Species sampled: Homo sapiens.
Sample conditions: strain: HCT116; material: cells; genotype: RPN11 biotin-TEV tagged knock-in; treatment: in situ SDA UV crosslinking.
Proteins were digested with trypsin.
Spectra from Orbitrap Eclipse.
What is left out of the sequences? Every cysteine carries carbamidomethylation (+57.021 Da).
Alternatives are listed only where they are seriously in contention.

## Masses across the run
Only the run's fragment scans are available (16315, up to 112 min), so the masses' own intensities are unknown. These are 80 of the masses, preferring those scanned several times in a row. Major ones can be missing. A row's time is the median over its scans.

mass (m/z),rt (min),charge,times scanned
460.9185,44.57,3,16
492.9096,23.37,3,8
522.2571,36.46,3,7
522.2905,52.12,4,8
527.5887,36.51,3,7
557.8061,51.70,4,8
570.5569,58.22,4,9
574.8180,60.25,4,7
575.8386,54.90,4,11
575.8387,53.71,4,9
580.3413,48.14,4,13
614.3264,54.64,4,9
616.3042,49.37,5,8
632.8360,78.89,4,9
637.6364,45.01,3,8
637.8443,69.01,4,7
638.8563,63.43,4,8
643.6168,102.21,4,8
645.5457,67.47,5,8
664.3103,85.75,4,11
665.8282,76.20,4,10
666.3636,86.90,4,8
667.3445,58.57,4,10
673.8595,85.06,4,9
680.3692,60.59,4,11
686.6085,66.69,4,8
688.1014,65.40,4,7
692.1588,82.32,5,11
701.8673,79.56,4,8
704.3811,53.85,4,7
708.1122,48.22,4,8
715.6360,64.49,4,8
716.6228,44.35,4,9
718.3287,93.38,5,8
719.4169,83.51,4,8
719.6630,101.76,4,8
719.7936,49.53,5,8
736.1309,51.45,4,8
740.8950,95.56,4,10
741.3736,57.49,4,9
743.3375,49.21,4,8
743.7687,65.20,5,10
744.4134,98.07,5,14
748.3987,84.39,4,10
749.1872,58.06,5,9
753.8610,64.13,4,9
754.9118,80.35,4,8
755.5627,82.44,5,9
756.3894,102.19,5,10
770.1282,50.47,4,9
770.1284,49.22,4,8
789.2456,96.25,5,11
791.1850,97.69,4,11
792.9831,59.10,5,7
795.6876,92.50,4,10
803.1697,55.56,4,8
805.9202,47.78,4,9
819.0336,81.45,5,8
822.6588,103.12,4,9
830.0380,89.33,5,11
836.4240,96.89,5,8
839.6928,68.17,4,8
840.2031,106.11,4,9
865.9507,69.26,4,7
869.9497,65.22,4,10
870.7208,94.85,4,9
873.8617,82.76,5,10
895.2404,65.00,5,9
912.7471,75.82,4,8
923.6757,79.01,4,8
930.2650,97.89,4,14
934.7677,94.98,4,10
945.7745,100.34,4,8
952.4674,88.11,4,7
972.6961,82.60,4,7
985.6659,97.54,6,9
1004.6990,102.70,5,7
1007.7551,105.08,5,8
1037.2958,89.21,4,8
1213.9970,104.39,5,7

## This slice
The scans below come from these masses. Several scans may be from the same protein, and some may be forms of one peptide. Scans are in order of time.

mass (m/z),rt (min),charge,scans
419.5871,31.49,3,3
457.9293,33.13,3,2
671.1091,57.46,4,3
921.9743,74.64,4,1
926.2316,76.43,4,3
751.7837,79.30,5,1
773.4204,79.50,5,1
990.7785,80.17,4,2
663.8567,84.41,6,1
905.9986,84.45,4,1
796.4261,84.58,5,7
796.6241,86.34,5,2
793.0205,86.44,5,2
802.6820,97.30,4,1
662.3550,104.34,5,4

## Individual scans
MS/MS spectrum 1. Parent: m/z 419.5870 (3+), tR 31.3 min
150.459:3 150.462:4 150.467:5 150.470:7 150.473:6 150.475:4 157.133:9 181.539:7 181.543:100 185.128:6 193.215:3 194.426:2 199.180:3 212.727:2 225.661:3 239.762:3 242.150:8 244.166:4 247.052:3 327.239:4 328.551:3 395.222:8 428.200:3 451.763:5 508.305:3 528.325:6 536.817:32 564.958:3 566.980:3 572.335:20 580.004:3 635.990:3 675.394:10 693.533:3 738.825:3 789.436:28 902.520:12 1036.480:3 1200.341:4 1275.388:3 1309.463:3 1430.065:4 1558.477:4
ID: LAGIINFQRPK (0.99)
From: 26S proteasome non-ATPase regulatory subunit 12 (PSMD12, O00232)
Labelled peaks: 157.13 -> a2, 185.13 -> b2, 242.15 -> b3, 244.17 -> y2, 395.22 -> y6^2, 451.76 -> y7^2, 508.31 -> y8^2, 528.33 -> y4, 536.82 -> y9^2, 572.34 -> y10^2, 675.39 -> y5, 789.44 -> y6, 902.52 -> y7

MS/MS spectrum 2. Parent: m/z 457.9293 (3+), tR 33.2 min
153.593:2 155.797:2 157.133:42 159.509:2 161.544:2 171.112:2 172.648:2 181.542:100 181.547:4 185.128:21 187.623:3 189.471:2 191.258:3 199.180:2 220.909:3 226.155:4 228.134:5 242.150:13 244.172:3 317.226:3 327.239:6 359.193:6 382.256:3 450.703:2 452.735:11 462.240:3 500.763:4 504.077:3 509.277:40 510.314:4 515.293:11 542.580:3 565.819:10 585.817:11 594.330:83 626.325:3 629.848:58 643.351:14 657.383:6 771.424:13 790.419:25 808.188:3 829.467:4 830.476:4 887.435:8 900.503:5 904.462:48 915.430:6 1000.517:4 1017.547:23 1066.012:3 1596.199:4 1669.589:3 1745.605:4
Relative to scan 1, the neutral mass is about 115.03 Da heavier. Shared peaks include that scan's b2 and b3. Moved by the same mass, divided by the ion's charge: scan 1's y2 to 359.19 (y3 here), y4 to 643.35 (y5 here), y5 to 790.42 (y6 here), y6 to 904.46 (y7 here), y6^2 to 452.74 (y7^2 here).
ID: LAGIINFQRPKD (0.99)
From: 26S proteasome non-ATPase regulatory subunit 12 (PSMD12, O00232)
Labelled peaks: 157.13 -> a2, 171.11 -> GI internal, 185.13 -> b2, 226.16 -> PK internal, 228.13 -> IN internal, 242.15 -> b3, 359.19 -> y3, 382.26 -> RPK internal, 452.74 -> y7^2, 500.76 -> y8-NH3^2, 509.28 -> y8^2, 510.31 -> QRPK internal, 515.29 -> y4, 565.82 -> y9^2, 585.82 -> y10-NH3^2, 594.33 -> y10^2, 626.33 -> y5-NH3, 629.85 -> y11^2, 643.35 -> y5, 790.42 -> y6, 887.44 -> y7-NH3, 904.46 -> y7, 1000.52 -> y8-NH3, 1017.55 -> y8

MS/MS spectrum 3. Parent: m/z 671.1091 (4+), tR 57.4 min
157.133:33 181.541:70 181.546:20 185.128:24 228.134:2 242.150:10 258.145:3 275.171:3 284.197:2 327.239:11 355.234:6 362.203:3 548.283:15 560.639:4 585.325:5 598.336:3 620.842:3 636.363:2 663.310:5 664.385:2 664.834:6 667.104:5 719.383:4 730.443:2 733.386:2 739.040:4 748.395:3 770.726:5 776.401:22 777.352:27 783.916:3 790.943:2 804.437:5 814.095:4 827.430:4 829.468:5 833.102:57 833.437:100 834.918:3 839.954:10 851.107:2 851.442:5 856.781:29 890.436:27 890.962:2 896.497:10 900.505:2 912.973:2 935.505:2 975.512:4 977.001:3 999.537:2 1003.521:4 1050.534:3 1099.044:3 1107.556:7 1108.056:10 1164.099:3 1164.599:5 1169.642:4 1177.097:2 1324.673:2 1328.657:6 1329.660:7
Compared with scan 2, this peptide measures about 1309.64 Da heavier. Recurring here: that scan's b2 and b3. Moved by the same mass, divided by the ion's charge: scan 2's y7^2 to 1107.56 (y18^2 here), y8^2 to 1164.10 (y19^2 here).
ID: LAGIINFQRPKDPNNLLNDWSQK (0.99)
From: 26S proteasome non-ATPase regulatory subunit 12 (PSMD12, O00232)
Labelled peaks: 157.13 -> a2, 185.13 -> b2, 228.13 -> IN internal, 242.15 -> b3, 258.15 -> y2-NH3, 275.17 -> y2, 284.20 -> GII internal, 327.24 -> a4, 355.23 -> b4, 362.20 -> y3, 548.28 -> y4, 663.31 -> y5, 664.83 -> y11^2, 776.40 -> y19^3, 777.35 -> y6, 814.10 -> y20^3, 833.10 -> y21^3, 833.44 -> y21^3 isotope, 834.92 -> y14^2, 839.95 -> b15^2, 856.78 -> y22^3, 890.44 -> y7, 896.50 -> b16^2, 912.97 -> y15^2, 977.00 -> y16^2, 1003.52 -> y8, 1050.53 -> y17^2, 1099.04 -> y18-NH3^2, 1107.56 -> y18^2, 1108.06 -> y18^2 isotope, 1164.10 -> y19^2, 1164.60 -> y19^2 isotope, 1328.66 -> y11, 1329.66 -> y11 isotope

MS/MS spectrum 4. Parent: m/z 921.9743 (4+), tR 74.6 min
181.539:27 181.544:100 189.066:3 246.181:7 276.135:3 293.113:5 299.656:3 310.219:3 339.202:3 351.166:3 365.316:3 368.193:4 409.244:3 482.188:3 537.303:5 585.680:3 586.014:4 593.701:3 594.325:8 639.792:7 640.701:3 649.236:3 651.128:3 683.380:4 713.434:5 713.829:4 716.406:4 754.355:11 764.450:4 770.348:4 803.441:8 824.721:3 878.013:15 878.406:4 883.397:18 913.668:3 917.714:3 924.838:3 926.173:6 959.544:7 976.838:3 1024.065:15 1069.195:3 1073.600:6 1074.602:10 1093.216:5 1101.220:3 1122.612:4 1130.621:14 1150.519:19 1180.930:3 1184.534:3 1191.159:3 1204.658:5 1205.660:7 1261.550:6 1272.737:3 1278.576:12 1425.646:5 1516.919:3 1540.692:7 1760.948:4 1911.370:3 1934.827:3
ID: LNKPFLFDTKPLIVQYEVNFQN[Ammonia-loss]GIECGGAYVK (0.70); else none of these (0.30)
From: Calnexin (CANX, P27824), if the peptide is right
Labelled peaks: 246.18 -> y2, 276.14 -> FQ internal, 293.11 -> YE internal, 339.20 -> b3-NH3, 409.24 -> y3, 537.30 -> y5, 585.68 -> b15^3, 586.01 -> b15^3 isotope, 594.33 -> y6, 639.79 -> y12^2, 713.43 -> b6, 754.36 -> y7, 764.45 -> b13^2, 770.35 -> y14^2, 878.01 -> b15^2, 883.40 -> y8, 917.71 -> p-NH3^4, 959.54 -> b16^2, 1024.07 -> b17^2, 1069.20 -> b28^3, 1073.60 -> b18^2, 1130.62 -> b19^2, 1150.52 -> y11, 1261.55 -> y12-NH3, 1278.58 -> y12, 1425.65 -> y13

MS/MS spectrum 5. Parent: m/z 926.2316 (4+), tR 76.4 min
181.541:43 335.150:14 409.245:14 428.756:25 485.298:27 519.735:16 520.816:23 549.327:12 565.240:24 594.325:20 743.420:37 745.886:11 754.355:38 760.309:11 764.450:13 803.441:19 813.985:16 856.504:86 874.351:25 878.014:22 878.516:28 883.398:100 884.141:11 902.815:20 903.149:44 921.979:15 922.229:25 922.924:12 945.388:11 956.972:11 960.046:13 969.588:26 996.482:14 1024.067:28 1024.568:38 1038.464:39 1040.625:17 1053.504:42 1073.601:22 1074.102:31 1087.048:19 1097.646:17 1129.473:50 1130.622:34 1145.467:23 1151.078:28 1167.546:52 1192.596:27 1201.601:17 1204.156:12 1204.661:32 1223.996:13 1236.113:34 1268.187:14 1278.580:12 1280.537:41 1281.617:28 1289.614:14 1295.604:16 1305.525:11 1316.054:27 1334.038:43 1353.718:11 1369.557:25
ID: LNKPFLFDTKPLIVQYEVNFQNGIECGGAYVK (0.90)
From: Calnexin (CANX, P27824)
Labelled peaks: 409.25 -> y3, 594.33 -> y6, 754.36 -> y7, 764.45 -> b13^2, 813.99 -> b14^2, 878.01 -> b15^2, 878.52 -> b15^2 isotope, 883.40 -> y8, 902.82 -> b23^3, 903.15 -> b23^3 isotope, 921.98 -> p-NH3^4, 922.23 -> p-NH3^4 isotope, 996.48 -> y9, 1024.07 -> b17^2, 1024.57 -> b17^2 isotope, 1053.50 -> y10, 1073.60 -> b18^2, 1074.10 -> b18^2 isotope, 1130.62 -> b19^2, 1167.55 -> y11, 1204.16 -> b20^2, 1204.66 -> b20^2 isotope, 1268.19 -> b21^2, 1278.58 -> y12-NH3, 1295.60 -> y12, 1353.72 -> b23^2

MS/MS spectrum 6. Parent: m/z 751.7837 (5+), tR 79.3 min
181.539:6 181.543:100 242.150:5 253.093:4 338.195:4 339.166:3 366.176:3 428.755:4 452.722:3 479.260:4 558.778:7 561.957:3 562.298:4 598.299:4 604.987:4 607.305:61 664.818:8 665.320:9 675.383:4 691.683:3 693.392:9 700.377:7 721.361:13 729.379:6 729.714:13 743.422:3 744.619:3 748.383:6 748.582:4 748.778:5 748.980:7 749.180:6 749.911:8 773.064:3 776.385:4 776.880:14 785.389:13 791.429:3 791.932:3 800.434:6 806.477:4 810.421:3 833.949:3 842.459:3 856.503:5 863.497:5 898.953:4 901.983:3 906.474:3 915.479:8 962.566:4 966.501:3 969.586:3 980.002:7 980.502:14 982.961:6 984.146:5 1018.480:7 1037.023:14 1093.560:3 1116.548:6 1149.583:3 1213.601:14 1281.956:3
ID: HDIITLLGVGGHWVTTEENLQLDPPDSHCLFLK (0.99)
From: Quinone oxidoreductase-like protein 1 (CRYZL1, O95825)
Labelled peaks: 242.15 -> LQ internal, 253.09 -> b2, 338.20 -> b6-H2O^2, 366.18 -> b3, 479.26 -> b4, 558.78 -> y9^2, 562.30 -> b5-H2O, 598.30 -> y10-H2O^2, 607.31 -> y10^2, 664.82 -> y11^2, 665.32 -> y11^2 isotope, 675.38 -> b6-H2O, 691.68 -> b19^3, 693.39 -> b6, 700.38 -> b13^2, 721.36 -> y12^2, 729.38 -> b20^3, 729.71 -> b20^3 isotope, 748.38 -> p-NH3^5, 748.58 -> p-NH3^5 isotope, 748.78 -> p-NH3^5 2nd isotope, 748.98 -> p-NH3^5 3rd isotope, 749.91 -> b14^2, 776.39 -> y13-H2O^2, 776.88 -> y13-NH3^2, 785.39 -> y13^2, 791.43 -> b15-H2O^2, 791.93 -> b15-H2O^2 isotope, 800.43 -> b15^2, 806.48 -> b7, 863.50 -> b8, 898.95 -> y15^2, 906.47 -> b17-H2O^2, 915.48 -> b17^2, 962.57 -> b9, 980.00 -> b18^2, 980.50 -> b18^2 isotope, 1037.02 -> b19^2, 1093.56 -> b20^2, 1116.55 -> y9, 1213.60 -> y10

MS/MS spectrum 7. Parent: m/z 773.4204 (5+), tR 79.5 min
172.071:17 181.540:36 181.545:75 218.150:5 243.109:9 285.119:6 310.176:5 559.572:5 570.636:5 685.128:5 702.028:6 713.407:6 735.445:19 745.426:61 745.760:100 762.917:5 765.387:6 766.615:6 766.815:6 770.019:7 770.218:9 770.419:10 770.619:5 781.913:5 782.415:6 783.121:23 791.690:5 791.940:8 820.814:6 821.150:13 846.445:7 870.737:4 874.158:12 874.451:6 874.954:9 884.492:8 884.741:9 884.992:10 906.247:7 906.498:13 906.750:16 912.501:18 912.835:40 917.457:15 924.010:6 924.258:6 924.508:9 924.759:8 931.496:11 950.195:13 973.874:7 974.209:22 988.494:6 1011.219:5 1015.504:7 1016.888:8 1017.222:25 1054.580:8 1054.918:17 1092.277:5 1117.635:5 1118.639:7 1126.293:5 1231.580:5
ID: GNASGTTLLEALDCILPPTRPTDKPLRLPLQDVYK (0.90)
From: Elongation factor 1-alpha 1 (EEF1A1, P68104) (or a close relative)
Labelled peaks: 172.07 -> b2, 243.11 -> b3, 310.18 -> y2, 735.45 -> y12^2, 745.43 -> y19^3, 745.76 -> y19^3 isotope, 770.02 -> p-NH3^5, 770.22 -> p-NH3^5 isotope, 770.42 -> p-NH3^5 2nd isotope, 770.62 -> p-NH3^5 3rd isotope, 783.12 -> y20^3, 820.81 -> y21^3, 821.15 -> y21^3 isotope, 874.16 -> y22^3, 912.50 -> y23^3, 912.84 -> y23^3 isotope, 950.20 -> y24^3, 973.87 -> y25^3, 974.21 -> y25^3 isotope, 1015.50 -> b11, 1016.89 -> y26^3, 1017.22 -> y26^3 isotope, 1054.58 -> y27^3, 1054.92 -> y27^3 isotope, 1092.28 -> y28^3, 1117.64 -> y19^2

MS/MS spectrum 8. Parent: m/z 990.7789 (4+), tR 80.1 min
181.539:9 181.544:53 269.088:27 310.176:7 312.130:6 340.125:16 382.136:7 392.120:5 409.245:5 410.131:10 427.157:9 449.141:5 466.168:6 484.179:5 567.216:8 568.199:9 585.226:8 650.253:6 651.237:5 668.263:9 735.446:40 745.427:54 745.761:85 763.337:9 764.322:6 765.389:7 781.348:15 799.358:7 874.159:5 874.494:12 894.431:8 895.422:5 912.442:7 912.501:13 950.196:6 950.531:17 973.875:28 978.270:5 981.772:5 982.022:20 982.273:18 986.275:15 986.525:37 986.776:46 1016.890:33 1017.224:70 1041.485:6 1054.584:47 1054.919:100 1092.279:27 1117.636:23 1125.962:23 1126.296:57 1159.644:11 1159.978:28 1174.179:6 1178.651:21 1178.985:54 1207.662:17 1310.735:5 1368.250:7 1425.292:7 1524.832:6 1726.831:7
ID: D[Dehydrated]GNASGTTLLEALDCILPPTRPTDKPLRLPLQDVYK (0.35); else none of these (0.65)
From: Elongation factor 1-alpha 1 (EEF1A1, P68104) (or a close relative), if the peptide is right
Labelled peaks: 269.09 -> b3, 310.18 -> y2, 312.13 -> a4, 340.13 -> b4, 409.25 -> y3, 410.13 -> b5-NH3, 427.16 -> b5, 466.17 -> b6-H2O, 484.18 -> b6, 567.22 -> b7-H2O, 568.20 -> b7-NH3, 585.23 -> b7, 668.26 -> b8-H2O, 735.45 -> y12^2, 745.43 -> y19^3, 745.76 -> y19^3 isotope, 781.35 -> b9-H2O, 799.36 -> b9, 874.16 -> y22^3, 874.49 -> y22^3 isotope, 894.43 -> b10-H2O, 895.42 -> b10-NH3, 912.44 -> b10, 912.50 -> y23^3, 950.20 -> y24^3, 950.53 -> y24^3 isotope, 973.88 -> y25^3, 986.28 -> p-H2O^4, 986.53 -> p-NH3^4, 986.78 -> p-NH3^4 isotope, 1016.89 -> y26^3, 1017.22 -> y26^3 isotope, 1041.49 -> b11, 1054.58 -> y27^3, 1054.92 -> y27^3 isotope, 1092.28 -> y28^3, 1117.64 -> y19^2, 1125.96 -> y29^3, 1126.30 -> y29^3 isotope, 1159.64 -> y30^3, 1159.98 -> y30^3 isotope, 1174.18 -> y20^2, 1178.65 -> y31^3, 1178.99 -> y31^3 isotope, 1207.66 -> y32^3, 1310.74 -> y22^2, 1368.25 -> y23^2, 1524.83 -> y26^2, 1726.83 -> b17

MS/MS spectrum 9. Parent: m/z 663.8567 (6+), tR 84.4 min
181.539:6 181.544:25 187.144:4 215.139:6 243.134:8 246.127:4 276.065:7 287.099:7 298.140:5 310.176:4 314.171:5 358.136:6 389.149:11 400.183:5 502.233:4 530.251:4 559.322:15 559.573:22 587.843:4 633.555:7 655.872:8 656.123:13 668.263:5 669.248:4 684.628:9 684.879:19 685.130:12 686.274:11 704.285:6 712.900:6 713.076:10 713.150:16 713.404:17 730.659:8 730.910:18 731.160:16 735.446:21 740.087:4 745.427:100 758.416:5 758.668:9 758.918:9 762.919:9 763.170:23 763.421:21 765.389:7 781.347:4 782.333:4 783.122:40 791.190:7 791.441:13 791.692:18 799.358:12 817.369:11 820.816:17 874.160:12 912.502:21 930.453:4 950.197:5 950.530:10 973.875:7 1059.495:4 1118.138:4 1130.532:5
Compared with scan 7, this peptide measures about 115.03 Da heavier. Shared peaks include scan 7's y12^2, y19^3, y20^3, y21^3, y22^3, y23^3, y24^3 and y25^3. Moved by the same mass: scan 7's b2 to 287.10 (b3 here), b3 to 358.14 (b4 here), b11 to 1130.53 (b12 here).
ID: DGNASGTTLLEALDCILPPTRPTDKPLRLPLQDVYK (0.90)
From: Elongation factor 1-alpha 1 (EEF1A1, P68104) (or a close relative)
Labelled peaks: 187.14 -> TL-CO internal, 215.14 -> TL internal, 243.13 -> LE internal, 276.07 -> DC internal, 287.10 -> b3, 310.18 -> y2, 314.17 -> LEA internal, 358.14 -> b4, 389.15 -> LDC internal, 502.23 -> LDCI internal, 686.27 -> b8-H2O, 704.29 -> b8, 713.08 -> y18^3, 735.45 -> y12^2, 745.43 -> y19^3, 783.12 -> y20^3, 799.36 -> b9-H2O, 817.37 -> b9, 820.82 -> y21^3, 874.16 -> y22^3, 912.50 -> y23^3, 930.45 -> b10, 950.20 -> y24^3, 950.53 -> y24^3 isotope, 973.88 -> y25^3, 1059.50 -> b11, 1130.53 -> b12

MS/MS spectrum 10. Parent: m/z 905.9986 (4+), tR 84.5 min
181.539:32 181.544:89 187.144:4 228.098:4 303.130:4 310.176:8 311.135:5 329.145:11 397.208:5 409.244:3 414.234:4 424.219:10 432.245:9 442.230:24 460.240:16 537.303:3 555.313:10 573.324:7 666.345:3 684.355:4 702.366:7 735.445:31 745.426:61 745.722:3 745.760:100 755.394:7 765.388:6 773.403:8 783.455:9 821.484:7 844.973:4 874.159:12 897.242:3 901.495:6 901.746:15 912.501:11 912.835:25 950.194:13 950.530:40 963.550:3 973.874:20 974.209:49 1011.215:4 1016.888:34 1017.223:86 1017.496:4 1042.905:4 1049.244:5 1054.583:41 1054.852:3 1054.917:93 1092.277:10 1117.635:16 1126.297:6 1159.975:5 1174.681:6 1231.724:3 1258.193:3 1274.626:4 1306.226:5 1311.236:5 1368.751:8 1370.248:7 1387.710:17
Compared with scan 7, this peptide measures about 242.10 Da lighter. Recurring here: scan 7's y19^3, y22^3, y23^3, y24^3, y25^3, y26^3, y27^3 and y28^3. Shifted by that mass: scan 7's b11 to 773.40 (b8 here).
ID: SGTTLLEALDCILPPTRPTDKPLRLPLQDVYK (0.90)
From: Elongation factor 1-alpha 1 (EEF1A1, P68104) (or a close relative)
Labelled peaks: 228.10 -> b3-H2O, 310.18 -> y2, 329.15 -> b4-H2O, 409.24 -> y3, 432.25 -> a5, 442.23 -> b5-H2O, 460.24 -> b5, 555.31 -> b6-H2O, 573.32 -> b6, 684.36 -> b7-H2O, 702.37 -> b7, 735.45 -> y12^2, 745.43 -> y19^3, 745.76 -> y19^3 isotope, 755.39 -> b8-H2O, 773.40 -> b8, 874.16 -> y22^3, 901.50 -> p-H2O^4, 901.75 -> p-NH3^4, 912.50 -> y23^3, 912.84 -> y23^3 isotope, 950.19 -> y24^3, 950.53 -> y24^3 isotope, 973.87 -> y25^3, 974.21 -> y25^3 isotope, 1016.89 -> y26^3, 1017.22 -> y26^3 isotope, 1054.58 -> y27^3, 1054.92 -> y27^3 isotope, 1092.28 -> y28^3, 1117.64 -> y19^2, 1274.63 -> b12, 1387.71 -> b13

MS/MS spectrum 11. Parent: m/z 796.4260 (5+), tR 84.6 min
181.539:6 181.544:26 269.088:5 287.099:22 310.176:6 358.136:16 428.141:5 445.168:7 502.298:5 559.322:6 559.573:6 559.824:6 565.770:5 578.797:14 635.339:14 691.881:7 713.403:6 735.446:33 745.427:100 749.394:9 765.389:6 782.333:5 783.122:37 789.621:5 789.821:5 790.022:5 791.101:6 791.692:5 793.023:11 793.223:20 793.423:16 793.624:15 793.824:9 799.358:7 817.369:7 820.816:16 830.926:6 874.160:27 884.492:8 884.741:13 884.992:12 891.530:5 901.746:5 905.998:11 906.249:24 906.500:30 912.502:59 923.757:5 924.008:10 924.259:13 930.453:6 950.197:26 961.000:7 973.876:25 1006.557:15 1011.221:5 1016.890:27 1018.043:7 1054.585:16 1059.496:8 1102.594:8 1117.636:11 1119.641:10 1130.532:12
The same neutral mass as scan 9, in a different charge state and at about the same time. The peaks in common include that scan's y12^2, y19^3, y20^3, y21^3, y22^3, y23^3, y24^3 and y25^3.
ID: DGNASGTTLLEALDCILPPTRPTDKPLRLPLQDVYK (0.90)
From: Elongation factor 1-alpha 1 (EEF1A1, P68104) (or a close relative)
Labelled peaks: 269.09 -> b3-H2O, 287.10 -> b3, 310.18 -> y2, 358.14 -> b4, 428.14 -> b5-NH3, 445.17 -> b5, 735.45 -> y12^2, 745.43 -> y19^3, 783.12 -> y20^3, 793.02 -> p-NH3^5, 793.22 -> p-NH3^5 isotope, 793.42 -> p-NH3^5 2nd isotope, 793.62 -> p-NH3^5 3rd isotope, 799.36 -> b9-H2O, 817.37 -> b9, 820.82 -> y21^3, 874.16 -> y22^3, 912.50 -> y23^3, 930.45 -> b10, 950.20 -> y24^3, 973.88 -> y25^3, 1016.89 -> y26^3, 1054.59 -> y27^3, 1059.50 -> b11, 1117.64 -> y19^2, 1130.53 -> b12

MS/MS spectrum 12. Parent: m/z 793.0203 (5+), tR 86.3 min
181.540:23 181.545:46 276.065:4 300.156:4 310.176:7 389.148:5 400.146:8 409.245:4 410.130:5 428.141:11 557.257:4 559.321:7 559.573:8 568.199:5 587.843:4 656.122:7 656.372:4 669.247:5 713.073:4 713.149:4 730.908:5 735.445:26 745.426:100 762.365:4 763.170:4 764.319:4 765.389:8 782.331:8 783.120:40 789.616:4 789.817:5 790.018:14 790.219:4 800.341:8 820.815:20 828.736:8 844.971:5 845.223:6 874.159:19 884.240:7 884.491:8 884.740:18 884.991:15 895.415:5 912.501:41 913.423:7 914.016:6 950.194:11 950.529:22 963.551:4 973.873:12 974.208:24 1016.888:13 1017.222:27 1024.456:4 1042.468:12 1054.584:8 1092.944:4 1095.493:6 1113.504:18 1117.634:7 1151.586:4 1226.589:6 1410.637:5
ID: DGN[Ammonia-loss]ASGTTLLEALDCILPPTRPTDKPLRLPLQDVYK (0.35); else none of these (0.65)
From: Elongation factor 1-alpha 1 (EEF1A1, P68104) (or a close relative), if the peptide is right
Labelled peaks: 276.07 -> DC internal, 300.16 -> ALD internal, 310.18 -> y2, 389.15 -> LDC internal, 400.15 -> a5, 409.25 -> y3, 410.13 -> b5-H2O, 428.14 -> b5, 568.20 -> b7-H2O, 669.25 -> b8-H2O, 713.07 -> y18^3, 735.45 -> y12^2, 745.43 -> y19^3, 782.33 -> b9-H2O, 783.12 -> y20^3, 789.62 -> p-NH3^5, 789.82 -> p-NH3^5 isotope, 790.02 -> p-NH3^5 2nd isotope, 790.22 -> p-NH3^5 3rd isotope, 800.34 -> b9, 820.82 -> y21^3, 874.16 -> y22^3, 895.42 -> b10-H2O, 912.50 -> y23^3, 913.42 -> b10, 950.19 -> y24^3, 950.53 -> y24^3 isotope, 973.87 -> y25^3, 974.21 -> y25^3 isotope, 1016.89 -> y26^3, 1017.22 -> y26^3 isotope, 1024.46 -> b11-H2O, 1042.47 -> b11, 1054.58 -> y27^3, 1095.49 -> b12-H2O, 1113.50 -> b12, 1117.63 -> y19^2, 1226.59 -> b13

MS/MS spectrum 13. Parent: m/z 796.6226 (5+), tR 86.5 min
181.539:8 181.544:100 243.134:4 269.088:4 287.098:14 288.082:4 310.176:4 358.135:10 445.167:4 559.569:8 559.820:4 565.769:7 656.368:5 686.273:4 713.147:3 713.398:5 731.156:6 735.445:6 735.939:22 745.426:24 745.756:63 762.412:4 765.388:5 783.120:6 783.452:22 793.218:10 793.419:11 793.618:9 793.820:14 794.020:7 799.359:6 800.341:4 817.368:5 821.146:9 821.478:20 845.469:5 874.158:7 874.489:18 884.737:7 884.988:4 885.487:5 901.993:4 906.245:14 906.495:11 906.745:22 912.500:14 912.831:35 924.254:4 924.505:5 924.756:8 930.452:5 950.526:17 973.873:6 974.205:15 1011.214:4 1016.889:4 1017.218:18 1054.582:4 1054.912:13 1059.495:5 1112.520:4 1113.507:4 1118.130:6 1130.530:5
Against scan 9, this peptide measures about 0.98 Da heavier. Recurring here: scan 9's b3, b4, b9, b10, b11, b12 and y2. Moved by the same mass, divided by the ion's charge: scan 9's y12^2 to 735.94, y18^3 to 713.40, y19^3 to 745.76, y20^3 to 783.45, y21^3 to 821.15.
ID: DGNASGTTLLEALDCILPPTRPTDKPLRLPLQ[Deamidated]DVYK (0.65); else none of these (0.35)
From: Elongation factor 1-alpha 1 (EEF1A1, P68104) (or a close relative), if the peptide is right
Labelled peaks: 243.13 -> LE internal, 269.09 -> b3-H2O, 287.10 -> b3, 310.18 -> y2, 358.14 -> b4, 445.17 -> b5, 686.27 -> b8-H2O, 713.40 -> y18^3, 735.94 -> y12^2, 745.76 -> y19^3, 783.45 -> y20^3, 793.22 -> p-NH3^5, 793.42 -> p-NH3^5 isotope, 793.62 -> p-NH3^5 2nd isotope, 793.82 -> p-NH3^5 3rd isotope, 799.36 -> b9-H2O, 800.34 -> b9-NH3, 817.37 -> b9, 821.15 -> y21^3, 821.48 -> y21^3 isotope, 874.49 -> y22^3, 912.83 -> y23^3, 930.45 -> b10, 950.53 -> y24^3, 974.21 -> y25^3, 1017.22 -> y26^3, 1054.91 -> y27^3, 1059.50 -> b11, 1112.52 -> b12-H2O, 1113.51 -> b12-NH3, 1118.13 -> y19^2, 1130.53 -> b12

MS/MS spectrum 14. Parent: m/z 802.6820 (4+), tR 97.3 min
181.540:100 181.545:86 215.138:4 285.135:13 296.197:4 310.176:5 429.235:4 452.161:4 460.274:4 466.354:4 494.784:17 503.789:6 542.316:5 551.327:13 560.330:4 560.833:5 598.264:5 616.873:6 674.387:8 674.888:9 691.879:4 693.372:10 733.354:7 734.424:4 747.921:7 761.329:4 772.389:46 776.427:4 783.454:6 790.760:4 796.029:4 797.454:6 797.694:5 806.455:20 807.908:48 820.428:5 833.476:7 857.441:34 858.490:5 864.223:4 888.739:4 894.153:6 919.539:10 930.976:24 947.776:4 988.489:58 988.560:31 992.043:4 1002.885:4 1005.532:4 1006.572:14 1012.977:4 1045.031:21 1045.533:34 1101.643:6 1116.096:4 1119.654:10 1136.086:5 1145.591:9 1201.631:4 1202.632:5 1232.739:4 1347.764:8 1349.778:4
ID: FHPTPLLLSLLDFVAPSRPFVVYCQYK (0.99)
From: tRNA (adenine(58)-N(1))-methyltransferase non-catalytic subunit TRM6 (TRMT6, Q9UJA5)
Labelled peaks: 285.14 -> b2, 310.18 -> y2, 429.24 -> SLLD internal, 452.16 -> YCQ internal, 460.27 -> b8^2, 494.78 -> b9-H2O^2, 503.79 -> b9^2, 551.33 -> b10-H2O^2, 560.33 -> b10^2, 560.83 -> b10^2 isotope, 598.26 -> y4, 616.87 -> b11^2, 674.39 -> b12^2, 674.89 -> b12^2 isotope, 693.37 -> b6, 747.92 -> b13^2, 761.33 -> y5, 772.39 -> y12^2, 797.45 -> b14^2, 806.46 -> b7, 807.91 -> y13^2, 857.44 -> y14^2, 919.54 -> b8, 930.98 -> y15^2, 988.49 -> y16^2, 988.56 -> b9-H2O, 1006.57 -> b9, 1045.03 -> y17^2, 1045.53 -> y17^2 isotope, 1101.64 -> b10-H2O, 1119.65 -> b10, 1136.09 -> y19-H2O^2, 1201.63 -> y20^2, 1232.74 -> b11, 1347.76 -> b12

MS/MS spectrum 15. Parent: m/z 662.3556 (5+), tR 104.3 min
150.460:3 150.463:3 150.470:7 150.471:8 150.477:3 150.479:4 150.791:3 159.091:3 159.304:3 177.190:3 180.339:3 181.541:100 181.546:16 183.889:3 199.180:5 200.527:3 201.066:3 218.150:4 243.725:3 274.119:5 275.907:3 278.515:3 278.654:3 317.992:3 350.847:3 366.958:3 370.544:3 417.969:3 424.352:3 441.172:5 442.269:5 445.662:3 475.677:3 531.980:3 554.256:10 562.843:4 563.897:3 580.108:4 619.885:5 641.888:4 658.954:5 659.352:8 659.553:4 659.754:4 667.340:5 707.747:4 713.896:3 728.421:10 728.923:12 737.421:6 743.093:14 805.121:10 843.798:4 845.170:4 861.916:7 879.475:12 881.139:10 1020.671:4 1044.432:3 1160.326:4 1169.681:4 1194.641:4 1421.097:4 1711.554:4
ID: DPNNLLNDWSQKLNSLMSLVNKTTHLIAK (0.90)
From: 26S proteasome non-ATPase regulatory subunit 12 (PSMD12, O00232)
Labelled peaks: 159.09 -> immonium W, 218.15 -> y2, 441.17 -> b4, 442.27 -> y12^3, 554.26 -> b5, 562.84 -> y10^2, 658.95 -> p-NH3^5, 667.34 -> b6, 728.42 -> y13^2, 728.92 -> y13^2 isotope, 881.14 -> y23^3

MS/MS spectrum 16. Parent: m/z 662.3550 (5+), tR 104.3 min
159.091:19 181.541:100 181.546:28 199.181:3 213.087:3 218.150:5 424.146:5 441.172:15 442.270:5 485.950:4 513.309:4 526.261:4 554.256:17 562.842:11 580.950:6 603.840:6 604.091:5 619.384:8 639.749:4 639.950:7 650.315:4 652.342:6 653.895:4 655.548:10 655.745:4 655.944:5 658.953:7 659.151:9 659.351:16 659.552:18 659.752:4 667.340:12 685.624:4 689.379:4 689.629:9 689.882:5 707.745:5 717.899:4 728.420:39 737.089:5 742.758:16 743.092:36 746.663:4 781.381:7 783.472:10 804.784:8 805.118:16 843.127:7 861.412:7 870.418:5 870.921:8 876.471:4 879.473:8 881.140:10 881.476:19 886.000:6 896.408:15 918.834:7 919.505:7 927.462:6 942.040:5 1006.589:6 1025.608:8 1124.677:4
The same precursor as scan 15 and at about the same time. The peaks in common include scan 15's b4, b5, b6, y2, y10^2, y12^3, y13^2 and y23^3.
ID: DPNNLLNDWSQKLNSLMSLVNKTTHLIAK (0.99)
From: 26S proteasome non-ATPase regulatory subunit 12 (PSMD12, O00232)
Labelled peaks: 159.09 -> immonium W, 213.09 -> b2, 218.15 -> y2, 424.15 -> b4-NH3, 441.17 -> b4, 442.27 -> y12^3, 485.95 -> y13^3, 513.31 -> y9^2, 526.26 -> a5, 554.26 -> b5, 562.84 -> y10^2, 619.38 -> y11^2, 650.32 -> b6-NH3, 653.90 -> y12-H2O^2, 658.95 -> p-NH3^5, 659.15 -> p-NH3^5 isotope, 659.35 -> p-NH3^5 2nd isotope, 659.55 -> p-NH3^5 3rd isotope, 667.34 -> b6, 728.42 -> y13^2, 742.76 -> y20^3, 743.09 -> y20^3 isotope, 781.38 -> b7, 783.47 -> y7, 804.78 -> y21^3, 805.12 -> y21^3 isotope, 843.13 -> y22^3, 861.41 -> b15-H2O^2, 870.42 -> b15^2, 870.92 -> b15^2 isotope, 881.14 -> y23^3, 881.48 -> y23^3 isotope, 896.41 -> b8, 918.83 -> y24^3, 942.04 -> y17^2, 1025.61 -> y9, 1124.68 -> y10

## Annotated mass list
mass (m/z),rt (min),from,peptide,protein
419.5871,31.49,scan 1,LAGIINFQRPK,PSMD12
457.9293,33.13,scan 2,LAGIINFQRPKD,PSMD12
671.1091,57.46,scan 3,LAGIINFQRPKDPNNLLNDWSQK,PSMD12
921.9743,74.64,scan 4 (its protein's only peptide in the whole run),LNKPFLFDTKPLIVQYEVNFQN[Ammonia-loss]GIECGGAYVK (uncertain),"CANX, if the peptide is right (rests on one peptide)"
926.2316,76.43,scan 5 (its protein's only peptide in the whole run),LNKPFLFDTKPLIVQYEVNFQNGIECGGAYVK,CANX (rests on one peptide)
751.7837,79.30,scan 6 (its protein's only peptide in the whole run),HDIITLLGVGGHWVTTEENLQLDPPDSHCLFLK,CRYZL1 (rests on one peptide)
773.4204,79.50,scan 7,GNASGTTLLEALDCILPPTRPTDKPLRLPLQDVYK,EEF1A1 (or a close relative)
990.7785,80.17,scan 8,D[Dehydrated]GNASGTTLLEALDCILPPTRPTDKPLRLPLQDVYK (only a guess),"EEF1A1 (or a close relative), if the peptide is right"
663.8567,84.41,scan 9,DGNASGTTLLEALDCILPPTRPTDKPLRLPLQDVYK,EEF1A1 (or a close relative)
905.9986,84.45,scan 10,SGTTLLEALDCILPPTRPTDKPLRLPLQDVYK,EEF1A1 (or a close relative)
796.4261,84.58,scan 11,DGNASGTTLLEALDCILPPTRPTDKPLRLPLQDVYK,EEF1A1 (or a close relative)
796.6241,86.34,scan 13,DGNASGTTLLEALDCILPPTRPTDKPLRLPLQ[Deamidated]DVYK (uncertain),"EEF1A1 (or a close relative), if the peptide is right"
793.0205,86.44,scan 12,DGN[Ammonia-loss]ASGTTLLEALDCILPPTRPTDKPLRLPLQDVYK (only a guess),"EEF1A1 (or a close relative), if the peptide is right"
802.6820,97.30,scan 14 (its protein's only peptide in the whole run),FHPTPLLLSLLDFVAPSRPFVVYCQYK,TRMT6 (rests on one peptide)
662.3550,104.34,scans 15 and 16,DPNNLLNDWSQKLNSLMSLVNKTTHLIAK,PSMD12

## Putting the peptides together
- Scans 1, 2, 3, 15 and 16: 4 peptides of 26S proteasome non-ATPase regulatory subunit 12 (PSMD12, O00232). These scans cover residues 409-448 of its 456 residues.
- Scans 7, 9, 10 and 11: 3 peptides of Elongation factor 1-alpha 1 (EEF1A1, P68104). These scans cover residues 220-255 of its 462 residues. Each could also come from a close relative. Scans 8, 12 and 13 may belong here too.